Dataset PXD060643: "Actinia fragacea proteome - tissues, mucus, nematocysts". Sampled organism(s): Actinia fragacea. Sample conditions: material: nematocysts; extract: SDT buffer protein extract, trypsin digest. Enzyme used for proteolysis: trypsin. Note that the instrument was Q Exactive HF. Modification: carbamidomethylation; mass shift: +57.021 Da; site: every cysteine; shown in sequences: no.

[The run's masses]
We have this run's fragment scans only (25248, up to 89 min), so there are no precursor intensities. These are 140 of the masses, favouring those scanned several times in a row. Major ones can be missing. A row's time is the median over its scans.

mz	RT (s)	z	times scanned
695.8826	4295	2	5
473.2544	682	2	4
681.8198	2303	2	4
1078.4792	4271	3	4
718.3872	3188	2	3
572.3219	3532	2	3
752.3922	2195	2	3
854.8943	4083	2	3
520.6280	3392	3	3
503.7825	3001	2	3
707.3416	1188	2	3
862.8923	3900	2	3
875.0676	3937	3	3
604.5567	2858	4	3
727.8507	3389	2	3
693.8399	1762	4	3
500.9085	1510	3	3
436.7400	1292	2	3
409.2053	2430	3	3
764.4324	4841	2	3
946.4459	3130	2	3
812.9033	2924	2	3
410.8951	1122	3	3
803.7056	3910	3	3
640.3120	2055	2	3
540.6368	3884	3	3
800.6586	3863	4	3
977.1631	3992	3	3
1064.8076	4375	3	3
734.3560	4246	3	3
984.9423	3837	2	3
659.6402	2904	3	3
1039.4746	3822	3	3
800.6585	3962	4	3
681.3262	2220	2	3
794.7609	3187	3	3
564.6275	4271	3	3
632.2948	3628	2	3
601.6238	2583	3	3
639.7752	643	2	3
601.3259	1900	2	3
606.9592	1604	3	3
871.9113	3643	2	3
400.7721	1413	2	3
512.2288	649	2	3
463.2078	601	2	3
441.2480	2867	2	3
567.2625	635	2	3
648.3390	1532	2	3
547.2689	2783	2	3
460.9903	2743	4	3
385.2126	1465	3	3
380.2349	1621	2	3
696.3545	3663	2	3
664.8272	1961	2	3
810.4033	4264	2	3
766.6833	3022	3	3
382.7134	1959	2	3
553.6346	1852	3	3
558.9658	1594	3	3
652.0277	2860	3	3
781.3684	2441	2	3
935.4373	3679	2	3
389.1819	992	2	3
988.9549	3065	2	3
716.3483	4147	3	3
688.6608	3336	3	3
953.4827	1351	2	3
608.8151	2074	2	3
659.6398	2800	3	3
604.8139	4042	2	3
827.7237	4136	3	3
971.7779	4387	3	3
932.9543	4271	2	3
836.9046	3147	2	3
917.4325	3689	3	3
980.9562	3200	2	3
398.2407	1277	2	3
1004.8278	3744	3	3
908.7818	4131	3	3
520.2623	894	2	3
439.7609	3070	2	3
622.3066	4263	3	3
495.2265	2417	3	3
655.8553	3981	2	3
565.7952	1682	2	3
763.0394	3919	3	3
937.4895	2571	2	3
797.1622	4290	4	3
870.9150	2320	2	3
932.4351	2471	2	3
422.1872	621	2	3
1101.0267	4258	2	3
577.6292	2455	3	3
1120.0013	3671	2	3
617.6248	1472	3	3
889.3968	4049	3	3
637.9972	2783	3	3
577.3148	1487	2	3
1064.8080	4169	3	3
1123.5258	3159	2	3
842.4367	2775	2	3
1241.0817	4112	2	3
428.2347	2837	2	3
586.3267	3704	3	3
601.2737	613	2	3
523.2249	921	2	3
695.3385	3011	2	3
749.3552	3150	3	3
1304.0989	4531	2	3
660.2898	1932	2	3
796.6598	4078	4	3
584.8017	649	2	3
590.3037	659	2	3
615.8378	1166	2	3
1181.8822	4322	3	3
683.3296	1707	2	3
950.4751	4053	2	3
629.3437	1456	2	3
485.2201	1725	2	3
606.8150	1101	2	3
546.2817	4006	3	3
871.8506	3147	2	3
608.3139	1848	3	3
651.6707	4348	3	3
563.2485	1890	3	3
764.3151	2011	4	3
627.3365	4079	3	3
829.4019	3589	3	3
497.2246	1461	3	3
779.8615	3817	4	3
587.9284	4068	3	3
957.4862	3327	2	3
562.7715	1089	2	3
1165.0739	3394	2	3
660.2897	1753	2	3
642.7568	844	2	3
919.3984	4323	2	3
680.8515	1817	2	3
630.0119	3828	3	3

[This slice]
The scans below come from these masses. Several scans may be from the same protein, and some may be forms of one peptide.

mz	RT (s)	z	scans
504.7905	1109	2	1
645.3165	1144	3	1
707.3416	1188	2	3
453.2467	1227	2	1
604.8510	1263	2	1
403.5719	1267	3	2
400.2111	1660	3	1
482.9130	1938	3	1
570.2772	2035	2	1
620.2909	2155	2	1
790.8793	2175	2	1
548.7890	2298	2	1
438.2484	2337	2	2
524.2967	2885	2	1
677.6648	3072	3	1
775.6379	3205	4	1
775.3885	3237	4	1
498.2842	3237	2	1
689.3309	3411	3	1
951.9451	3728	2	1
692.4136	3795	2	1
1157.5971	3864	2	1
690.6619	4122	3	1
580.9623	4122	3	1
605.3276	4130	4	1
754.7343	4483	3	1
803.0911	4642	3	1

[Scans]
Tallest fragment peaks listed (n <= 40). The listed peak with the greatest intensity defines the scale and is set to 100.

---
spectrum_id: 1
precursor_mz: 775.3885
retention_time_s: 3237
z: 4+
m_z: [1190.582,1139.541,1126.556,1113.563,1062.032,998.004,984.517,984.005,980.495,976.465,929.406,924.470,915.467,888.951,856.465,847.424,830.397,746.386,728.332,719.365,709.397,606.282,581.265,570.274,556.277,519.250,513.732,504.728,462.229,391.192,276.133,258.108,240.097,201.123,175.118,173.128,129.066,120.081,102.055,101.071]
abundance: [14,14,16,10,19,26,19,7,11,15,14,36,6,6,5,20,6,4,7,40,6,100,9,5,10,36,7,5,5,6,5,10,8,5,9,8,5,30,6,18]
Assignment: SLENHFGSGPIPVRPSTAFQEQISGASER, probability 0.99
From: Glutamate dehydrogenase (LOC116298534, A0A6P8ICS6, Actinia tenebrosa)
Annotated peaks:
| m/z | ion |
|---|---|
| 101.071 | immonium Q |
| 102.055 | immonium E |
| 120.081 | immonium F |
| 129.066 | internal GA |
| 173.128 | a2 |
| 175.118 | y1 |
| 201.123 | b2 |
| 240.097 | internal QE-H2O |
| 258.108 | internal QE |
| 276.133 | internal FQ |
| 391.192 | y3 |
| 462.229 | y4 |
| 504.728 | b10-H2O^2 |
| 513.732 | b10^2 |
| 519.250 | y5 |
| 570.274 | b11^2 |
| 581.265 | b5 |
| 606.282 | y6 |
| 719.365 | y7 |
| 728.332 | b6 |
| 746.386 | b14^2 |
| 830.397 | y8-NH3 |
| 847.424 | y8 |
| 888.951 | b17^2 |
| 915.467 | b18-H2O^2 |
| 924.470 | b18^2 |
| 929.406 | b9 |
| 976.465 | y9 |
| 980.495 | y18^2 |
| 998.004 | b19^2 |
| 1062.032 | b20^2 |
| 1126.556 | b21^2 |
| 1139.541 | b11 |
| 1190.582 | b22^2 |

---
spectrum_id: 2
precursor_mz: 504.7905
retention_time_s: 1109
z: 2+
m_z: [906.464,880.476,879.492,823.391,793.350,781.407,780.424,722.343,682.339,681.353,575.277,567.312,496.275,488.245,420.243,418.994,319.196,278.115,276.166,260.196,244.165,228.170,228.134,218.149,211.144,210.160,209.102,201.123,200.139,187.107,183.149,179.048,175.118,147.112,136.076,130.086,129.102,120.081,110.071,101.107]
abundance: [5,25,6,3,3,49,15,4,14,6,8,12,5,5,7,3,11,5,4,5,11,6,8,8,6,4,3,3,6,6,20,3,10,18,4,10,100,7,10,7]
Assignment: KVVDFTTAK, probability 0.99
From: Ras-related protein Rab-1A (LOC116302738, A0A6P8ILU8, Actinia tenebrosa)
Annotated peaks:
| m/z | ion |
|---|---|
| 101.107 | a1 |
| 120.081 | immonium F |
| 129.102 | y1-H2O |
| 130.086 | y1-NH3 |
| 147.112 | y1 |
| 200.139 | y2-H2O |
| 201.123 | y2-NH3 |
| 210.160 | b2-H2O |
| 211.144 | b2-NH3 |
| 218.149 | y2 |
| 228.170 | b2 |
| 319.196 | y3 |
| 420.243 | y4 |
| 496.275 | prec-NH3^2 |
| 567.312 | y5 |
| 682.339 | y6 |
| 781.407 | y7 |
| 880.476 | y8 |
Likely also present: GETFSPSER [z=2] - y1 175.118, y4 488.245, y5 575.277, y6 722.343, y7 823.391

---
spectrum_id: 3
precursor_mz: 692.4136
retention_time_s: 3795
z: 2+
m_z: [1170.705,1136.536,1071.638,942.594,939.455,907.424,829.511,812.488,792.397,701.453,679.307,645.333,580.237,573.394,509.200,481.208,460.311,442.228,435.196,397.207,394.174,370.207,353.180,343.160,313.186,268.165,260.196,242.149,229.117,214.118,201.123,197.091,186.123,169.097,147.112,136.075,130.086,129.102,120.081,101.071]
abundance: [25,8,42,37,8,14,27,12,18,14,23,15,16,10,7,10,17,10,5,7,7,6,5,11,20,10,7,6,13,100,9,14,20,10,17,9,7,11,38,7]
Assignment: VNVEIQQLSLLK, probability 0.99
From: Serine/threonine protein phosphatase 2A regulatory subunit (LOC116288369, A0A6P8HEK3, Actinia tenebrosa)
Annotated peaks:
| m/z | ion |
|---|---|
| 101.071 | immonium Q |
| 129.102 | y1-H2O |
| 130.086 | y1-NH3 |
| 147.112 | y1 |
| 186.123 | a2 |
| 197.091 | b2-NH3 |
| 201.123 | internal LS |
| 214.118 | b2 |
| 229.117 | internal VE |
| 242.149 | internal IQ |
| 260.196 | y2 |
| 313.186 | b3 |
| 343.160 | internal NVE |
| 370.207 | internal IQQ |
| 442.228 | b4 |
| 460.311 | y4 |
| 573.394 | y5 |
| 701.453 | y6 |
| 812.488 | y7-NH3 |
| 829.511 | y7 |
| 942.594 | y8 |
| 1071.638 | y9 |
| 1170.705 | y10 |

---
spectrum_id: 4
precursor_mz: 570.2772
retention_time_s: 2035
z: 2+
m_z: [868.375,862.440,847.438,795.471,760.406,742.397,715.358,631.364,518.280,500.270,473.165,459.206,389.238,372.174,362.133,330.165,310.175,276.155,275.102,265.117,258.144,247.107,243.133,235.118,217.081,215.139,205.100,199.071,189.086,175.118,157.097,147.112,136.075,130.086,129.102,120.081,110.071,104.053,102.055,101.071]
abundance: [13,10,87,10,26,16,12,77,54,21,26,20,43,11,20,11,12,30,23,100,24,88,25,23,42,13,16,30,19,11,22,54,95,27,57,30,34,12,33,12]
Assignment: EYSEIELEK, probability 0.99
From: Glutamate dehydrogenase (LOC116298534, A0A6P8ICS6, Actinia tenebrosa)
Annotated peaks:
| m/z | ion |
|---|---|
| 102.055 | a1 |
| 129.102 | y1-H2O |
| 130.086 | y1-NH3 |
| 136.075 | immonium Y |
| 147.112 | y1 |
| 189.086 | internal SE-CO |
| 199.071 | internal SE-H2O |
| 215.139 | internal EI-CO |
| 217.081 | internal SE |
| 243.133 | internal EI |
| 258.144 | y2-H2O |
| 265.117 | a2 |
| 275.102 | b2-H2O |
| 276.155 | y2 |
| 330.165 | internal SEI |
| 362.133 | b3-H2O |
| 372.174 | internal EIE |
| 389.238 | y3 |
| 459.206 | internal SEIE |
| 500.270 | y4-H2O |
| 518.280 | y4 |
| 631.364 | y5 |
| 742.397 | y6-H2O |
| 760.406 | y6 |
| 847.438 | y7 |

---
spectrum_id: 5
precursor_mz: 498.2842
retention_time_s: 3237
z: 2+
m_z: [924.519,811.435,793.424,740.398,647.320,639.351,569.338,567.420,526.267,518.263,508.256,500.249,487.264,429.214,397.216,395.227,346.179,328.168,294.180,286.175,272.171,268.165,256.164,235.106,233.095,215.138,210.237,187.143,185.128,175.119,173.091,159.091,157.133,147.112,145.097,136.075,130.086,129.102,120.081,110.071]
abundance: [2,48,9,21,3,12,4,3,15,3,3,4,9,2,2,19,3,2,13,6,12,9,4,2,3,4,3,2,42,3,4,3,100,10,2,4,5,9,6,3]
Assignment: ALATLMTFK, probability 0.99
From: Glutamate dehydrogenase (LOC116298534, A0A6P8ICS6, Actinia tenebrosa)
Annotated peaks:
| m/z | ion |
|---|---|
| 120.081 | immonium F |
| 129.102 | y1-H2O |
| 130.086 | y1-NH3 |
| 145.097 | internal AT-CO |
| 147.112 | y1 |
| 157.133 | a2 |
| 173.091 | internal AT |
| 185.128 | b2 |
| 187.143 | internal TL-CO |
| 215.138 | internal TL |
| 233.095 | internal MT |
| 256.164 | b3 |
| 268.165 | internal LAT-H2O |
| 286.175 | internal LAT |
| 294.180 | y2 |
| 328.168 | internal TLM-H2O |
| 346.179 | internal TLM |
| 395.227 | y3 |
| 397.216 | y7-H2O^2 |
| 508.256 | y4-H2O |
| 526.267 | y4 |
| 639.351 | y5 |
| 740.398 | y6 |
| 793.424 | y7-H2O |
| 811.435 | y7 |
| 924.519 | y8 |

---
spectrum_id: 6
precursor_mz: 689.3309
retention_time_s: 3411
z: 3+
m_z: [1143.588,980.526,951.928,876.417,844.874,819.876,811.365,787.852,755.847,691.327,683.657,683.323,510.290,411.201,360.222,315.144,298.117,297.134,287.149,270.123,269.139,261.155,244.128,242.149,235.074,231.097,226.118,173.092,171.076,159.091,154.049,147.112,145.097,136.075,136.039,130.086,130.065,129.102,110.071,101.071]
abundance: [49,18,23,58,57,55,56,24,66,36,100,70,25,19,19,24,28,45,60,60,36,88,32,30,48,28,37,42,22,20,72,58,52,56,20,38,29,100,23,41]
Assignment: QWLQEIDRYACENVNK, probability 0.90
From: Ras-related protein Rab-1A (LOC116302738, A0A6P8ILU8, Actinia tenebrosa)
Annotated peaks:
| m/z | ion |
|---|---|
| 101.071 | a1 |
| 129.102 | y1-H2O |
| 130.086 | y1-NH3 |
| 136.075 | immonium Y |
| 147.112 | y1 |
| 159.091 | immonium W |
| 242.149 | internal LQ |
| 244.128 | y2-NH3 |
| 261.155 | y2 |
| 287.149 | a2 |
| 297.134 | b2-H2O |
| 298.117 | b2-NH3 |
| 315.144 | b2 |
| 360.222 | y3 |
| 411.201 | b3-NH3 |
| 683.323 | prec-H2O^3 |
| 683.657 | prec-NH3^3 |
| 691.327 | y11^2 |
| 755.847 | y12^2 |
| 787.852 | b12-H2O^2 |
| 811.365 | y13-NH3^2 |
| 819.876 | y13^2 |
| 844.874 | b13-H2O^2 |
| 876.417 | y14^2 |
| 951.928 | b15-NH3^2 |

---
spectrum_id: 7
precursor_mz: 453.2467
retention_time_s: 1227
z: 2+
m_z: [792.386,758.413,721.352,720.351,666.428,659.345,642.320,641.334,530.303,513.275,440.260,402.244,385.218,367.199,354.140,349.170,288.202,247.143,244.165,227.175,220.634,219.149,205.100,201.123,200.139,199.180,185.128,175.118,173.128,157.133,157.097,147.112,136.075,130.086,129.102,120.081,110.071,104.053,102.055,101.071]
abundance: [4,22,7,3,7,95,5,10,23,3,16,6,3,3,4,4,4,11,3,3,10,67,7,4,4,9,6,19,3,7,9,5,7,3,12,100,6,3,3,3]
Assignment: IAAAMVSDK, probability 0.55
From: E3 ubiquitin-protein ligase LRSAM1-like (LOC116308137, A0A6P8J3Z9, Actinia tenebrosa), if the peptide is right
Annotated peaks:
| m/z | ion |
|---|---|
| 104.053 | immonium M |
| 129.102 | y1-H2O |
| 130.086 | y1-NH3 |
| 147.112 | y1 |
| 157.133 | a2 |
| 185.128 | b2 |
| 349.170 | y3 |
| 721.352 | y7 |
| 792.386 | y8 |

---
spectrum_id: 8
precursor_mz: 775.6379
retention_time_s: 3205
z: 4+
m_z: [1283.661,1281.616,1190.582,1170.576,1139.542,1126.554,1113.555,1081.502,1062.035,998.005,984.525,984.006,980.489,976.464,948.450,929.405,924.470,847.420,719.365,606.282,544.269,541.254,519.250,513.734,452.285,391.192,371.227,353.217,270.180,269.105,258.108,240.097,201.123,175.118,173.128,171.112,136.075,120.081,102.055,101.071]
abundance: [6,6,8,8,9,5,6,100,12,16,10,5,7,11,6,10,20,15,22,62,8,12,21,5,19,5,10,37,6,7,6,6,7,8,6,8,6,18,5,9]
Assignment: SLENHFGSGPIPVRPSTAFQEQISGASER selected as M+1, probability 0.90
From: Glutamate dehydrogenase (LOC116298534, A0A6P8ICS6, Actinia tenebrosa)
Annotated peaks:
| m/z | ion |
|---|---|
| 101.071 | immonium Q |
| 102.055 | immonium E |
| 120.081 | immonium F |
| 173.128 | a2 |
| 175.118 | y1 |
| 201.123 | b2 |
| 240.097 | internal QE-H2O |
| 258.108 | internal QE |
| 391.192 | y3 |
| 513.734 | b10^2 |
| 519.250 | y5 |
| 606.282 | y6 |
| 719.365 | y7 |
| 847.420 | y8 |
| 924.470 | b18^2 |
| 929.405 | b9 |
| 976.464 | y9 |
| 980.489 | y18^2 |
| 998.005 | b19^2 |
| 1062.035 | b20^2 |
| 1126.554 | b21^2 |
| 1139.542 | b11 |
| 1190.582 | b22^2 |

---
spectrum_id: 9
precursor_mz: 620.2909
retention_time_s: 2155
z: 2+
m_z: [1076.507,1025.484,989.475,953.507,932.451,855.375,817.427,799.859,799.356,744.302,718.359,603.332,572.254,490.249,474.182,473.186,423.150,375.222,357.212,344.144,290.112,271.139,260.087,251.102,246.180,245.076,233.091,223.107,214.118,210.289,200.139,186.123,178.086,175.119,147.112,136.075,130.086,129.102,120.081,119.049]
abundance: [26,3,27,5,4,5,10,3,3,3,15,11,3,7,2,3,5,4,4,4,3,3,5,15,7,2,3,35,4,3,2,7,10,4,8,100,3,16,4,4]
Assignment: YSGDVDLDEVK, probability 0.99
From: Glutamate dehydrogenase (LOC116298534, A0A6P8ICS6, Actinia tenebrosa)
Annotated peaks:
| m/z | ion |
|---|---|
| 129.102 | y1-H2O |
| 130.086 | y1-NH3 |
| 136.075 | immonium Y |
| 147.112 | y1 |
| 223.107 | a2 |
| 233.091 | b2-H2O |
| 245.076 | internal DE |
| 246.180 | y2 |
| 251.102 | b2 |
| 260.087 | internal SGD |
| 290.112 | b3-H2O |
| 344.144 | internal DLD |
| 357.212 | y3-H2O |
| 375.222 | y3 |
| 423.150 | b4 |
| 473.186 | internal DLDE |
| 490.249 | y4 |
| 603.332 | y5 |
| 718.359 | y6 |
| 817.427 | y7 |
| 932.451 | y8 |
| 989.475 | y9 |
| 1076.507 | y10 |

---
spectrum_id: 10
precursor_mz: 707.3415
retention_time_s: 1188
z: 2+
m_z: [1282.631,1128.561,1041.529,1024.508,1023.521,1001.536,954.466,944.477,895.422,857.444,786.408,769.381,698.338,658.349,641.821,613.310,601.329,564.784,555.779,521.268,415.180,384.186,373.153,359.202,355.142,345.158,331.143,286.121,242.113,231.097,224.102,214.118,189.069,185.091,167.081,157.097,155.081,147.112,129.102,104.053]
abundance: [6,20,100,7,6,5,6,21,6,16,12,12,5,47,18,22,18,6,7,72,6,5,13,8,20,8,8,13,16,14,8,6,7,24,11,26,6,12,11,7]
Assignment: MGPSPSAQGPGSNVK, probability 0.99
From: Ras-related protein Rab-1A (LOC116302738, A0A6P8ILU8, Actinia tenebrosa)
Annotated peaks:
| m/z | ion |
|---|---|
| 104.053 | immonium M |
| 129.102 | y1-H2O |
| 147.112 | y1 |
| 155.081 | internal GP |
| 157.097 | internal PS-CO |
| 167.081 | internal PS-H2O |
| 185.091 | internal PS |
| 189.069 | b2 |
| 214.118 | internal NV |
| 224.102 | internal GPS-H2O |
| 242.113 | internal GPS |
| 286.121 | b3 |
| 345.158 | a4 |
| 355.142 | b4-H2O |
| 373.153 | b4 |
| 384.186 | internal PSAQ |
| 521.268 | y11^2 |
| 555.779 | y12-H2O^2 |
| 564.784 | y12^2 |
| 601.329 | y6 |
| 613.310 | y13^2 |
| 641.821 | y14^2 |
| 658.349 | y7 |
| 698.338 | prec-H2O^2 |
| 769.381 | y8-NH3 |
| 786.408 | y8 |
| 857.444 | y9 |
| 944.477 | y10 |
| 1023.521 | y11-H2O |
| 1024.508 | y11-NH3 |
| 1041.529 | y11 |
| 1128.561 | y12 |
| 1282.631 | y14 |

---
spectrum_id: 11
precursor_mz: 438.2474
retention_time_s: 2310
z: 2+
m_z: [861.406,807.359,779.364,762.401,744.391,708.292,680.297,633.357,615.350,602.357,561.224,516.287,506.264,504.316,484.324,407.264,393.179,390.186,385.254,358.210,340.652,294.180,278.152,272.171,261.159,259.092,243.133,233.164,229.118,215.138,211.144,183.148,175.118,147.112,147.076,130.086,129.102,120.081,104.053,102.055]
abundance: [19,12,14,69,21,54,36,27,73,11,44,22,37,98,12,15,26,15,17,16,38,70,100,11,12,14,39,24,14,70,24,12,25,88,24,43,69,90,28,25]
Assignment: IEEPLFK, probability 0.99
From: Serine/threonine protein phosphatase 2A regulatory subunit (LOC116288369, A0A6P8HEK3, Actinia tenebrosa)
Annotated peaks:
| m/z | ion |
|---|---|
| 102.055 | immonium E |
| 120.081 | immonium F |
| 129.102 | y1-H2O |
| 130.086 | y1-NH3 |
| 147.112 | y1 |
| 183.148 | internal PL-CO |
| 211.144 | internal PL |
| 215.138 | a2 |
| 233.164 | internal LF-CO |
| 243.133 | b2 |
| 259.092 | internal EE |
| 261.159 | internal LF |
| 294.180 | y2 |
| 358.210 | internal PLF |
| 407.264 | y3 |
| 504.316 | y4 |
| 615.350 | y5-H2O |
| 633.357 | y5 |
| 744.391 | y6-H2O |
| 762.401 | y6 |

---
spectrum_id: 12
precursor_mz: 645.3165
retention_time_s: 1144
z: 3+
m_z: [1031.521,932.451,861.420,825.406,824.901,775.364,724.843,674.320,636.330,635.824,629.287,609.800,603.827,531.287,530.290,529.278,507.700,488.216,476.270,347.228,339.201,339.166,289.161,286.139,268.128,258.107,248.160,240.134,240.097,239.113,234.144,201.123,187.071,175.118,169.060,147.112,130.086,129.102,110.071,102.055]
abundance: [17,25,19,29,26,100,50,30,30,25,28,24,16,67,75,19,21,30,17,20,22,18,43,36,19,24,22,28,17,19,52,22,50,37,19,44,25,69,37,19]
Assignment: EGVVTTENQDQKEEISK, probability 0.99
From: Heat shock protein 75 kDa, mitochondrial (LOC116299995, A0A6P8IBD2, Actinia tenebrosa)
Annotated peaks:
| m/z | ion |
|---|---|
| 102.055 | a1 |
| 129.102 | y1-H2O |
| 130.086 | y1-NH3 |
| 147.112 | y1 |
| 169.060 | b2-H2O |
| 187.071 | b2 |
| 201.123 | internal VT |
| 234.144 | y2 |
| 268.128 | b3-H2O |
| 286.139 | b3 |
| 347.228 | y3 |
| 476.270 | y4 |
| 609.800 | y10^2 |
| 674.320 | y11^2 |
| 724.843 | y12^2 |
| 775.364 | y13^2 |
| 824.901 | y14^2 |
| 825.406 | y14^2 iso1 |

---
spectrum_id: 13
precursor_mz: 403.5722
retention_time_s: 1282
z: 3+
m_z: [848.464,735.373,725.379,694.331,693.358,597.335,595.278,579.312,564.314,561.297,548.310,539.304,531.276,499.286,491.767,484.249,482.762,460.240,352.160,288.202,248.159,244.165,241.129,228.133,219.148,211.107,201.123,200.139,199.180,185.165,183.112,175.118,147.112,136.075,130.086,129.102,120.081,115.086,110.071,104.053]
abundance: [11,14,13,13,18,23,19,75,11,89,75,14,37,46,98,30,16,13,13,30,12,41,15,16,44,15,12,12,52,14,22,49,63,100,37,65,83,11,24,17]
Assignment: LLTRPEPPGTK, probability 0.99
From: Glutamate dehydrogenase (LOC116298534, A0A6P8ICS6, Actinia tenebrosa)
Annotated peaks:
| m/z | ion |
|---|---|
| 129.102 | y1-H2O |
| 130.086 | y1-NH3 |
| 147.112 | y1 |
| 199.180 | a2 |
| 248.159 | y2 |
| 482.762 | y9-H2O^2 |
| 484.249 | internal TRPE |
| 491.767 | y9^2 |
| 499.286 | y5 |
| 539.304 | y10-H2O^2 |
| 548.310 | y10^2 |
| 725.379 | y7 |

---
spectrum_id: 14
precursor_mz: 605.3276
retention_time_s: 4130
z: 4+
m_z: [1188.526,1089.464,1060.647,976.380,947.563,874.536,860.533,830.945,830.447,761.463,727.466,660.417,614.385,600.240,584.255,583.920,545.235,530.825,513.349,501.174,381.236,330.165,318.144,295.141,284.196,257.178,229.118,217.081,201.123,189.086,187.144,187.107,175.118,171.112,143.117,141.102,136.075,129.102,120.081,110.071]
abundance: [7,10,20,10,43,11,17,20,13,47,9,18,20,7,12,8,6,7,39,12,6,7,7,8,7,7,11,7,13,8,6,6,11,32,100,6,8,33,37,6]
Assignment: GILDTMKPCQDVLSVTFPIKR, probability 0.99
From: Glutamate dehydrogenase (LOC116298534, A0A6P8ICS6, Actinia tenebrosa)
Annotated peaks:
| m/z | ion |
|---|---|
| 120.081 | immonium F |
| 143.117 | a2 |
| 171.112 | b2 |
| 175.118 | y1 |
| 187.107 | internal SV |
| 189.086 | internal DT-CO |
| 201.123 | internal LS |
| 217.081 | internal DT |
| 229.118 | internal LD |
| 257.178 | y4^2 |
| 284.196 | b3 |
| 330.165 | internal LDT |
| 381.236 | y6^2 |
| 501.174 | internal PCQD |
| 513.349 | y4 |
| 530.825 | y9^2 |
| 600.240 | internal PCQDV |
| 660.417 | y5 |
| 761.463 | y6 |
| 830.447 | y14^2 |
| 830.945 | y14^2 iso1 |
| 860.533 | y7 |
| 947.563 | y8 |
| 1060.647 | y9 |

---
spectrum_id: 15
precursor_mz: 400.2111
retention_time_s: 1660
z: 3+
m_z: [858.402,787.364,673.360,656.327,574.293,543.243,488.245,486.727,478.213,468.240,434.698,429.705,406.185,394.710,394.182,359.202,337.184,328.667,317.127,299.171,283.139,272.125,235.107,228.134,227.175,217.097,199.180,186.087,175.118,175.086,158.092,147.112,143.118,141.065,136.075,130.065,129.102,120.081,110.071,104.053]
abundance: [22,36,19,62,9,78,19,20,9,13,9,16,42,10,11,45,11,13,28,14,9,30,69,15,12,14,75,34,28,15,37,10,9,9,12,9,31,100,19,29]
Assignment: IINAMLHACR, probability 0.99
From: Cytochrome c oxidase subunit 5A, mitochondrial (LOC116286447, A0A6P8GZ86, Actinia tenebrosa)
Annotated peaks:
| m/z | ion |
|---|---|
| 104.053 | immonium M |
| 110.071 | immonium H |
| 158.092 | y1-NH3 |
| 175.118 | y1 |
| 186.087 | internal NA |
| 199.180 | a2 |
| 227.175 | b2 |
| 228.134 | internal IN |
| 272.125 | y4^2 |
| 299.171 | internal INA |
| 317.127 | internal NAM |
| 328.667 | y5^2 |
| 406.185 | y3 |
| 429.705 | y7^2 |
| 478.213 | y8-NH3^2 |
| 486.727 | y8^2 |
| 543.243 | y4 |
| 656.327 | y5 |
| 787.364 | y6 |
| 858.402 | y7 |

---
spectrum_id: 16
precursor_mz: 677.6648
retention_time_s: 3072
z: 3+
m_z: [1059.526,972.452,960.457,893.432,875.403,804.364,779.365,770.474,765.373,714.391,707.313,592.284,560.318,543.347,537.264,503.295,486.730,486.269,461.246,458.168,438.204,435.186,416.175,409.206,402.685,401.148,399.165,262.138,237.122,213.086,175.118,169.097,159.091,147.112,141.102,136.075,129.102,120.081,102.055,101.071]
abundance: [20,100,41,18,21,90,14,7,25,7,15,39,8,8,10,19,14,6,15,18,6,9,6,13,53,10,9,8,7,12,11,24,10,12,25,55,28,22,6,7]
Assignment: KNFIGPGMDVPAPDMGTGAR, probability 0.99
From: Glutamate dehydrogenase (LOC116298534, A0A6P8ICS6, Actinia tenebrosa)
Annotated peaks:
| m/z | ion |
|---|---|
| 120.081 | immonium F |
| 141.102 | internal PA-CO |
| 169.097 | internal PA |
| 175.118 | y1 |
| 213.086 | internal PD |
| 401.148 | internal PGMD |
| 402.685 | y8^2 |
| 438.204 | y9^2 |
| 461.246 | y5 |
| 486.269 | b4-NH3 |
| 486.730 | y10^2 |
| 503.295 | b4 |
| 560.318 | b5 |
| 592.284 | y6 |
| 707.313 | y7 |
| 714.391 | b7 |
| 804.364 | y8 |
| 875.403 | y9 |
| 960.457 | b9 |
| 972.452 | y10 |
| 1059.526 | b10 |

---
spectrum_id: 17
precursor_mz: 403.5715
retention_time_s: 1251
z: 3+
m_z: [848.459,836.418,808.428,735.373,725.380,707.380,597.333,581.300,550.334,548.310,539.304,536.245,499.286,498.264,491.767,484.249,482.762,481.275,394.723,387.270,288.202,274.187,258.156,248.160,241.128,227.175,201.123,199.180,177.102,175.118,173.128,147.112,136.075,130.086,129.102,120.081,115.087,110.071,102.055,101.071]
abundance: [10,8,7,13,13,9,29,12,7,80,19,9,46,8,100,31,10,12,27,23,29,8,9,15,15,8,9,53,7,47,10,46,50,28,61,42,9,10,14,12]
The same precursor as scan 13. Recurring here: that scan's y1, y2, y5, y7, y9^2 and y10^2.
Assignment: LLTRPEPPGTK, probability 0.99
From: Glutamate dehydrogenase (LOC116298534, A0A6P8ICS6, Actinia tenebrosa)
Annotated peaks:
| m/z | ion |
|---|---|
| 102.055 | immonium E |
| 129.102 | y1-H2O |
| 130.086 | y1-NH3 |
| 147.112 | y1 |
| 199.180 | a2 |
| 227.175 | b2 |
| 248.160 | y2 |
| 258.156 | internal TR |
| 481.275 | b9^2 |
| 482.762 | y9-H2O^2 |
| 484.249 | internal TRPE |
| 491.767 | y9^2 |
| 499.286 | y5 |
| 539.304 | y10-H2O^2 |
| 548.310 | y10^2 |
| 725.380 | y7 |

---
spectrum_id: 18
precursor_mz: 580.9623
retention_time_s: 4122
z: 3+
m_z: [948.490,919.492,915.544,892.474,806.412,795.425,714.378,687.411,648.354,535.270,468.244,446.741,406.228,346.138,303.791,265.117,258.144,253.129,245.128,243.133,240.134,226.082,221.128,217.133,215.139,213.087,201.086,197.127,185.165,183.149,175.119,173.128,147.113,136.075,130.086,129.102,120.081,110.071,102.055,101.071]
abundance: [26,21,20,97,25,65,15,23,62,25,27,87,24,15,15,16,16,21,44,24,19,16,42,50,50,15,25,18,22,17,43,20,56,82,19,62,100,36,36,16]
Assignment: EYAESLGVPFLETSAK, probability 0.90
From: Ras-related protein Rab-1A (LOC116302738, A0A6P8ILU8, Actinia tenebrosa)
Annotated peaks:
| m/z | ion |
|---|---|
| 102.055 | a1 |
| 120.081 | immonium F |
| 129.102 | y1-H2O |
| 130.086 | y1-NH3 |
| 136.075 | immonium Y |
| 147.113 | y1 |
| 197.127 | internal VP |
| 201.086 | internal AE |
| 215.139 | internal LE-CO |
| 217.133 | internal PF-CO |
| 240.134 | internal SLG-H2O |
| 243.133 | internal LE |
| 245.128 | internal PF |
| 258.144 | internal SLG |
| 265.117 | a2 |
| 346.138 | b3-H2O |
| 406.228 | y4 |
| 446.741 | y8^2 |
| 535.270 | y5 |
| 648.354 | y6 |
| 795.425 | y7 |
| 806.412 | y15^2 |
| 892.474 | y8 |

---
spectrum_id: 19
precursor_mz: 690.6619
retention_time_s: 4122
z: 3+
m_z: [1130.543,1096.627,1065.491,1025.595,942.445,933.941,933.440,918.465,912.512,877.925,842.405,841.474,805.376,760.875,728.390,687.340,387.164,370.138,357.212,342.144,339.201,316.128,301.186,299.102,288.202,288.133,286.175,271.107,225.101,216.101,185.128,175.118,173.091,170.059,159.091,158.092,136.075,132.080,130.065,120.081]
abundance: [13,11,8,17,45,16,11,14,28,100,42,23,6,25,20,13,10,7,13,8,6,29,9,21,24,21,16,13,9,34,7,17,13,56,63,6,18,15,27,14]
Assignment: WEAYFSRPDIDSWELR, probability 0.99
From: Cytochrome c oxidase subunit 5A, mitochondrial (LOC116286447, A0A6P8GZ86, Actinia tenebrosa)
Annotated peaks:
| m/z | ion |
|---|---|
| 120.081 | immonium F |
| 136.075 | immonium Y |
| 158.092 | y1-NH3 |
| 159.091 | immonium W |
| 175.118 | y1 |
| 288.133 | a2 |
| 288.202 | y2 |
| 316.128 | b2 |
| 387.164 | b3 |
| 687.340 | y11^2 |
| 760.875 | y12^2 |
| 805.376 | y6 |
| 842.405 | y13^2 |
| 877.925 | y14^2 |
| 918.465 | y7 |
| 933.440 | y15-H2O^2 |
| 933.941 | y15-NH3^2 |
| 942.445 | y15^2 |
| 1130.543 | y9 |

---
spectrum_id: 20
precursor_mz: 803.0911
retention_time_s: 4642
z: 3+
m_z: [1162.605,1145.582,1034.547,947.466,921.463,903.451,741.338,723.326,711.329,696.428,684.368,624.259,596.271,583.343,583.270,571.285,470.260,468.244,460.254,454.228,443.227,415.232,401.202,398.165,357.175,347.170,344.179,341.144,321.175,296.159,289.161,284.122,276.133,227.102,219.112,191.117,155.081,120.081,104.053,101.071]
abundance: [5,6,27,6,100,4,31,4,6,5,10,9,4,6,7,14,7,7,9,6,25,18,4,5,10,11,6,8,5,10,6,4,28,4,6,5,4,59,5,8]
Assignment: unidentified

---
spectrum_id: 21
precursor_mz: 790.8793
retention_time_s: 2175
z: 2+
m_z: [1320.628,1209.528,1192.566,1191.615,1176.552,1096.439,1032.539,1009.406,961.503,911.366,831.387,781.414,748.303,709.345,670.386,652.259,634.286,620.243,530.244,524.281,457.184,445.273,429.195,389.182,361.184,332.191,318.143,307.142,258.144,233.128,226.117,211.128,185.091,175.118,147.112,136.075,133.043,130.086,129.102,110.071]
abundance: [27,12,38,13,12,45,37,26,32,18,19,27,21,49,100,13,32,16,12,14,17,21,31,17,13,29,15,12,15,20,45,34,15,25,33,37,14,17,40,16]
Assignment: YPGACAYQPQLGQK, probability 0.99
From: Uncharacterized protein LOC116298431 (LOC116298431, A0A6P8I4F8, Actinia tenebrosa)
Annotated peaks:
| m/z | ion |
|---|---|
| 129.102 | y1-H2O |
| 130.086 | y1-NH3 |
| 133.043 | immonium C(cam) |
| 136.075 | immonium Y |
| 147.112 | y1 |
| 226.117 | internal QP |
| 233.128 | a2 |
| 258.144 | y2-NH3 |
| 318.143 | b3 |
| 332.191 | y3 |
| 361.184 | a4 |
| 389.182 | b4 |
| 445.273 | y4 |
| 457.184 | internal PGACA |
| 524.281 | internal PQLGQ |
| 620.243 | b6 |
| 670.386 | y6 |
| 709.345 | y13^2 |
| 781.414 | y7-NH3 |
| 911.366 | b8 |
| 961.503 | y8 |
| 1032.539 | y9 |
| 1192.566 | y10 |
| 1320.628 | y12 |
Likely also present: SNGDLSDELTDECK [z=2] - y2 307.142, y5 652.259, y8 1009.406, y9 1096.439, y10 1209.528

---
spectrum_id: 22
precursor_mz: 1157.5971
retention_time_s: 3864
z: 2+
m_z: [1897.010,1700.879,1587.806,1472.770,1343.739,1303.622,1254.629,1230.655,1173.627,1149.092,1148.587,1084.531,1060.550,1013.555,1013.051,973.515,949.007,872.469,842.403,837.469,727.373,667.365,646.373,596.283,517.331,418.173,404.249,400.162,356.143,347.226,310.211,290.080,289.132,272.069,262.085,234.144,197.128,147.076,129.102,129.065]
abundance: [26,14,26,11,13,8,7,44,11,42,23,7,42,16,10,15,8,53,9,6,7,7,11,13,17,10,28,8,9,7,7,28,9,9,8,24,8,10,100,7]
Assignment: ECKPVIDELGISTPEELGISK, probability 0.99
From: Cytochrome c oxidase subunit 5A, mitochondrial (LOC116286447, A0A6P8GZ86, Actinia tenebrosa)
Annotated peaks:
| m/z | ion |
|---|---|
| 129.102 | y1-H2O |
| 197.128 | internal PV |
| 234.144 | y2 |
| 262.085 | a2 |
| 272.069 | b2-H2O |
| 289.132 | internal CK |
| 290.080 | b2 |
| 310.211 | internal PVI |
| 347.226 | y3 |
| 356.143 | internal PEE |
| 400.162 | b3-H2O |
| 404.249 | y4 |
| 418.173 | b3 |
| 517.331 | y5 |
| 596.283 | b5-H2O |
| 646.373 | y6 |
| 667.365 | internal PVIDEL |
| 727.373 | b6 |
| 842.403 | b7 |
| 872.469 | y8 |
| 949.007 | y18^2 |
| 973.515 | y9 |
| 1013.051 | y19^2 |
| 1013.555 | y19^2 iso1 |
| 1060.550 | y10 |
| 1084.531 | b9 |
| 1148.587 | prec-H2O^2 |
| 1149.092 | prec-H2O^2 iso1 |
| 1173.627 | y11 |
| 1230.655 | y12 |
| 1254.629 | b11 |
| 1343.739 | y13 |
| 1472.770 | y14 |
| 1587.806 | y15 |
| 1700.879 | y16 |
| 1897.010 | y18 |

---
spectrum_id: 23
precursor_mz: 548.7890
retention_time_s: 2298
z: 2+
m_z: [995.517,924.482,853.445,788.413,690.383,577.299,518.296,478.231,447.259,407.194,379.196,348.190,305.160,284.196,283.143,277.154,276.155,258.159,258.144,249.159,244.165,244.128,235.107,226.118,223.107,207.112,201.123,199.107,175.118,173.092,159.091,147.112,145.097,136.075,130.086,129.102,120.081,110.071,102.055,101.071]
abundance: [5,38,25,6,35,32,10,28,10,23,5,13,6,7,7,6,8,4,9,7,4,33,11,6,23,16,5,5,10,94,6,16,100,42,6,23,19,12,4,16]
Assignment: TAAYIVAMEK, probability 0.99
From: Glutamate dehydrogenase (LOC116298534, A0A6P8ICS6, Actinia tenebrosa)
Annotated peaks:
| m/z | ion |
|---|---|
| 102.055 | immonium E |
| 129.102 | y1-H2O |
| 130.086 | y1-NH3 |
| 136.075 | immonium Y |
| 145.097 | a2 |
| 147.112 | y1 |
| 173.092 | b2 |
| 207.112 | internal AY-CO |
| 226.118 | b3-H2O |
| 235.107 | internal AY |
| 244.128 | b3 |
| 249.159 | internal YI-CO |
| 258.144 | y2-H2O |
| 276.155 | y2 |
| 277.154 | internal YI |
| 284.196 | internal IVA |
| 348.190 | internal AYI |
| 379.196 | a4 |
| 407.194 | b4 |
| 447.259 | internal AYIV |
| 478.231 | y4 |
| 577.299 | y5 |
| 690.383 | b7 |
| 853.445 | y7 |
| 924.482 | y8 |
| 995.517 | y9 |

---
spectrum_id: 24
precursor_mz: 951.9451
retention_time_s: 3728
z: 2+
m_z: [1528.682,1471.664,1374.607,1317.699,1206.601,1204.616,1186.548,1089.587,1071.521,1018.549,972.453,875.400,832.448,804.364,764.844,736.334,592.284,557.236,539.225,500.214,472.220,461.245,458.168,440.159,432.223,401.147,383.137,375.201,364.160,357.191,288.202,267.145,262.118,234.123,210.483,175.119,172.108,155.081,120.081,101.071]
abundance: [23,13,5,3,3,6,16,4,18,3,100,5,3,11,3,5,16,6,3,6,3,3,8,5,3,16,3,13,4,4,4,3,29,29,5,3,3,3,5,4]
Against scan 16, this peptide measures about 128.10 Da lighter. Shared peaks include that scan's y1, y5, y6, y8, y9 and y10. Shifted by that mass: that scan's b4 to 375.201 (b3 here), b5 to 432.223 (b4 here).
Assignment: NFIGPGMDVPAPDMGTGAR, probability 0.99
From: Glutamate dehydrogenase (LOC116298534, A0A6P8ICS6, Actinia tenebrosa)
Annotated peaks:
| m/z | ion |
|---|---|
| 120.081 | immonium F |
| 155.081 | internal GP |
| 175.119 | y1 |
| 234.123 | a2 |
| 262.118 | b2 |
| 357.191 | b3-H2O |
| 375.201 | b3 |
| 401.147 | internal PGMD |
| 432.223 | b4 |
| 461.245 | y5 |
| 500.214 | internal PGMDV |
| 592.284 | y6 |
| 736.334 | y15^2 |
| 764.844 | y16^2 |
| 804.364 | y8 |
| 875.400 | y9 |
| 972.453 | y10 |
| 1071.521 | y11 |
| 1186.548 | y12 |
| 1374.607 | y14 |
| 1471.664 | y15 |
| 1528.682 | y16 |
Likely also present: ELQSQLDASVTTINDLR [z=2] - y2 288.202, y7 832.448, y9 1018.549, y10 1089.587, y11 1204.616, y12 1317.699

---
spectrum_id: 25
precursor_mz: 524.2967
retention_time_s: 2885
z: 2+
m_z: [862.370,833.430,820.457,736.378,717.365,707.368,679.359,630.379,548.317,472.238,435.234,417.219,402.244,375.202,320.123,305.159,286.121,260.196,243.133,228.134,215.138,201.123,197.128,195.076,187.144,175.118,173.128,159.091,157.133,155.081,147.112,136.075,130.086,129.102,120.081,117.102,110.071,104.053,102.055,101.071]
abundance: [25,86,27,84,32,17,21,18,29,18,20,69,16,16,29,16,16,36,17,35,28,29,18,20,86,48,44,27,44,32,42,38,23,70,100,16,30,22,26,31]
Assignment: QVILFNEGK, probability 0.30; or LTLSNGMAIK, probability 0.20; or VQIFNLEGK, probability 0.15; or NLLEFRAGK, probability 0.10
Annotated peaks, assuming the first:
| m/z | ion |
|---|---|
| 101.071 | a1 |
| 102.055 | immonium E |
| 120.081 | immonium F |
| 129.102 | y1-H2O |
| 130.086 | y1-NH3 |
| 147.112 | y1 |
| 228.134 | b2 |
| 707.368 | y6 |
| 820.457 | y7 |

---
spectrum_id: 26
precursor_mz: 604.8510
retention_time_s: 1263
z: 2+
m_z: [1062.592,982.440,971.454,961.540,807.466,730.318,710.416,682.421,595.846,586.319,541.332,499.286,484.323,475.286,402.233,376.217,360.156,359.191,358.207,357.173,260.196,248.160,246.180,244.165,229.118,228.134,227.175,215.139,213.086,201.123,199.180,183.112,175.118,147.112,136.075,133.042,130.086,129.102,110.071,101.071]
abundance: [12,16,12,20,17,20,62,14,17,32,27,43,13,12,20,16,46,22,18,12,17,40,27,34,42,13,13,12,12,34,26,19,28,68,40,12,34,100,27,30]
The same neutral mass as scan 17, at another charge and at about the same time. The peaks in common include scan 17's b2, y1, y2 and y5.
Assignment: LLTRPEPPGTK, probability 0.99
From: Glutamate dehydrogenase (LOC116298534, A0A6P8ICS6, Actinia tenebrosa)
Annotated peaks:
| m/z | ion |
|---|---|
| 129.102 | y1-H2O |
| 130.086 | y1-NH3 |
| 147.112 | y1 |
| 199.180 | a2 |
| 227.175 | b2 |
| 248.160 | y2 |
| 402.233 | y4 |
| 484.323 | b4 |
| 499.286 | y5 |
| 595.846 | prec-H2O^2 |
| 682.421 | a6 |
| 710.416 | b6 |
| 807.466 | b7 |
| 961.540 | b9 |
| 1062.592 | b10 |

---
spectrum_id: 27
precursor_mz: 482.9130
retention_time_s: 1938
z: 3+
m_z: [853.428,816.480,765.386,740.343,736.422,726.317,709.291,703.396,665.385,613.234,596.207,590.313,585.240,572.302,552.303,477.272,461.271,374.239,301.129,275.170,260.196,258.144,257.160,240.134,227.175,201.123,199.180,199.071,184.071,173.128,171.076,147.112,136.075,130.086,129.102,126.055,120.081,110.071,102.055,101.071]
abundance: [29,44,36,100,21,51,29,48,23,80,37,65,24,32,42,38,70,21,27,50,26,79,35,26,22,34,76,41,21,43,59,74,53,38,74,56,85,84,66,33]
Assignment: ESNYHLLESVQK, probability 0.99
From: Glutamate dehydrogenase (LOC116298534, A0A6P8ICS6, Actinia tenebrosa)
Annotated peaks:
| m/z | ion |
|---|---|
| 101.071 | immonium Q |
| 102.055 | a1 |
| 110.071 | immonium H |
| 129.102 | y1-H2O |
| 130.086 | y1-NH3 |
| 136.075 | immonium Y |
| 147.112 | y1 |
| 199.071 | b2-H2O |
| 199.180 | internal LL-CO |
| 227.175 | internal LL |
| 257.160 | y2-H2O |
| 258.144 | y2-NH3 |
| 275.170 | y2 |
| 301.129 | internal YH |
| 374.239 | y3 |
| 461.271 | y4 |
| 477.272 | y8^2 |
| 572.302 | y5-H2O |
| 590.313 | y5 |
| 613.234 | b5-H2O |
| 703.396 | y6 |
| 726.317 | b6-H2O |
| 816.480 | y7 |

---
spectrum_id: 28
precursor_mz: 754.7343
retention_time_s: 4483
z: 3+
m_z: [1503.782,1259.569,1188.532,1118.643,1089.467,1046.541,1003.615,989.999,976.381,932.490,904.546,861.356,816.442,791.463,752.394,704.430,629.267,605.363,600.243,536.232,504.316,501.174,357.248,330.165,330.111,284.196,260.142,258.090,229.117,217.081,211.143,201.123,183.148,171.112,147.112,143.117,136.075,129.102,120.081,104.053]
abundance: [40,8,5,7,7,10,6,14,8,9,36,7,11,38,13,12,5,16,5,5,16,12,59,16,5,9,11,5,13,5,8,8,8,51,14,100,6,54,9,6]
Against scan 14, this peptide measures about 156.10 Da lighter. Shared peaks include that scan's b2 and b3. Shifted by that mass: scan 14's y4 to 357.248 (y3 here), y5 to 504.316 (y4 here), y6 to 605.363 (y5 here), y7 to 704.430 (y6 here), y8 to 791.463 (y7 here).
Assignment: GILDTMKPCQDVLSVTFPIK, probability 0.99
From: Glutamate dehydrogenase (LOC116298534, A0A6P8ICS6, Actinia tenebrosa)
Annotated peaks:
| m/z | ion |
|---|---|
| 104.053 | immonium M |
| 120.081 | immonium F |
| 129.102 | y1-H2O |
| 143.117 | a2 |
| 147.112 | y1 |
| 171.112 | b2 |
| 183.148 | internal PI-CO |
| 201.123 | internal LS |
| 211.143 | internal PI |
| 217.081 | internal DT |
| 229.117 | internal LD |
| 258.090 | internal PC |
| 260.142 | internal MK |
| 284.196 | b3 |
| 330.165 | internal LDT |
| 357.248 | y3 |
| 501.174 | internal PCQD |
| 504.316 | y4 |
| 600.243 | internal PCQDV |
| 605.363 | y5 |
| 704.430 | y6 |
| 752.394 | y13^2 |
| 791.463 | y7 |
| 816.442 | y14^2 |
| 904.546 | y8 |
| 932.490 | y16^2 |
| 989.999 | y17^2 |
| 1003.615 | y9 |
| 1046.541 | y18^2 |
| 1118.643 | y10 |
| 1259.569 | b11 |
| 1503.782 | y13 |

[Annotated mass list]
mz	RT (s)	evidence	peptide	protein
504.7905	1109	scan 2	KVVDFTTAK	Ras-related protein Rab-1A (A0A6P8ILU8)
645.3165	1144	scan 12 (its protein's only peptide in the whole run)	EGVVTTENQDQKEEISK	Heat shock protein 75 kDa, mitochondrial (A0A6P8IBD2) (rests on one peptide)
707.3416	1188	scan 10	MGPSPSAQGPGSNVK	Ras-related protein Rab-1A (A0A6P8ILU8)
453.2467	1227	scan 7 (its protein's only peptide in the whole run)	IAAAMVSDK (uncertain)	E3 ubiquitin-protein ligase LRSAM1-like (A0A6P8J3Z9), if the peptide is right (rests on one peptide)
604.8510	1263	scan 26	LLTRPEPPGTK	Glutamate dehydrogenase (A0A6P8ICS6)
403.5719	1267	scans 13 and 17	LLTRPEPPGTK	Glutamate dehydrogenase (A0A6P8ICS6)
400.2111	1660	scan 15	IINAMLHACR	Cytochrome c oxidase subunit 5A, mitochondrial (A0A6P8GZ86)
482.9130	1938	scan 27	ESNYHLLESVQK	Glutamate dehydrogenase (A0A6P8ICS6)
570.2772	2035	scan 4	EYSEIELEK	Glutamate dehydrogenase (A0A6P8ICS6)
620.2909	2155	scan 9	YSGDVDLDEVK	Glutamate dehydrogenase (A0A6P8ICS6)
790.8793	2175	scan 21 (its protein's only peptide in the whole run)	YPGACAYQPQLGQK	Uncharacterized protein LOC116298431 (A0A6P8I4F8) (rests on one peptide)
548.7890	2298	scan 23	TAAYIVAMEK	Glutamate dehydrogenase (A0A6P8ICS6)
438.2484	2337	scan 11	IEEPLFK	Serine/threonine protein phosphatase 2A regulatory subunit (A0A6P8HEK3)
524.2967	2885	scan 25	QVILFNEGK (only a guess)	-
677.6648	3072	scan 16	KNFIGPGMDVPAPDMGTGAR	Glutamate dehydrogenase (A0A6P8ICS6)
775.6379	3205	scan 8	SLENHFGSGPIPVRPSTAFQEQISGASER selected as M+1	Glutamate dehydrogenase (A0A6P8ICS6)
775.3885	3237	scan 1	SLENHFGSGPIPVRPSTAFQEQISGASER	Glutamate dehydrogenase (A0A6P8ICS6)
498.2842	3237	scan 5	ALATLMTFK	Glutamate dehydrogenase (A0A6P8ICS6)
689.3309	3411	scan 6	QWLQEIDRYACENVNK	Ras-related protein Rab-1A (A0A6P8ILU8)
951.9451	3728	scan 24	NFIGPGMDVPAPDMGTGAR	Glutamate dehydrogenase (A0A6P8ICS6)
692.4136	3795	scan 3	VNVEIQQLSLLK	Serine/threonine protein phosphatase 2A regulatory subunit (A0A6P8HEK3)
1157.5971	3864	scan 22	ECKPVIDELGISTPEELGISK	Cytochrome c oxidase subunit 5A, mitochondrial (A0A6P8GZ86)
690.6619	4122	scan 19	WEAYFSRPDIDSWELR	Cytochrome c oxidase subunit 5A, mitochondrial (A0A6P8GZ86)
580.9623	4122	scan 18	EYAESLGVPFLETSAK	Ras-related protein Rab-1A (A0A6P8ILU8)
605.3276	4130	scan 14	GILDTMKPCQDVLSVTFPIKR	Glutamate dehydrogenase (A0A6P8ICS6)
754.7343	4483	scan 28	GILDTMKPCQDVLSVTFPIK	Glutamate dehydrogenase (A0A6P8ICS6)
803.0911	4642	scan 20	no label	-

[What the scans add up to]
- Scans 1, 4, 5, 8, 9, 13, 14, 16, 17, 23, 24, 26, 27 and 28: 11 peptides of Glutamate dehydrogenase (LOC116298534, A0A6P8ICS6, Actinia tenebrosa). These scans cover residues 64-74, 87-107, 135-154, 175-183, 195-214, 443-483 and 516-525 of its 538 residues.
- Scans 2, 6, 10 and 18: 4 peptides of Ras-related protein Rab-1A (LOC116302738, A0A6P8ILU8, Actinia tenebrosa). These scans cover residues 104-119, 132-156 and 176-190 of its 205 residues.
- Scans 3 and 11: 2 peptides of Serine/threonine protein phosphatase 2A regulatory subunit (LOC116288369, A0A6P8HEK3, Actinia tenebrosa). These scans cover residues 56-67 and 355-361 of its 519 residues.
- Scans 15, 19 and 22: 3 peptides of Cytochrome c oxidase subunit 5A, mitochondrial (LOC116286447, A0A6P8GZ86, Actinia tenebrosa). These scans cover residues 43-58, 75-84 and 116-136 of its 136 residues.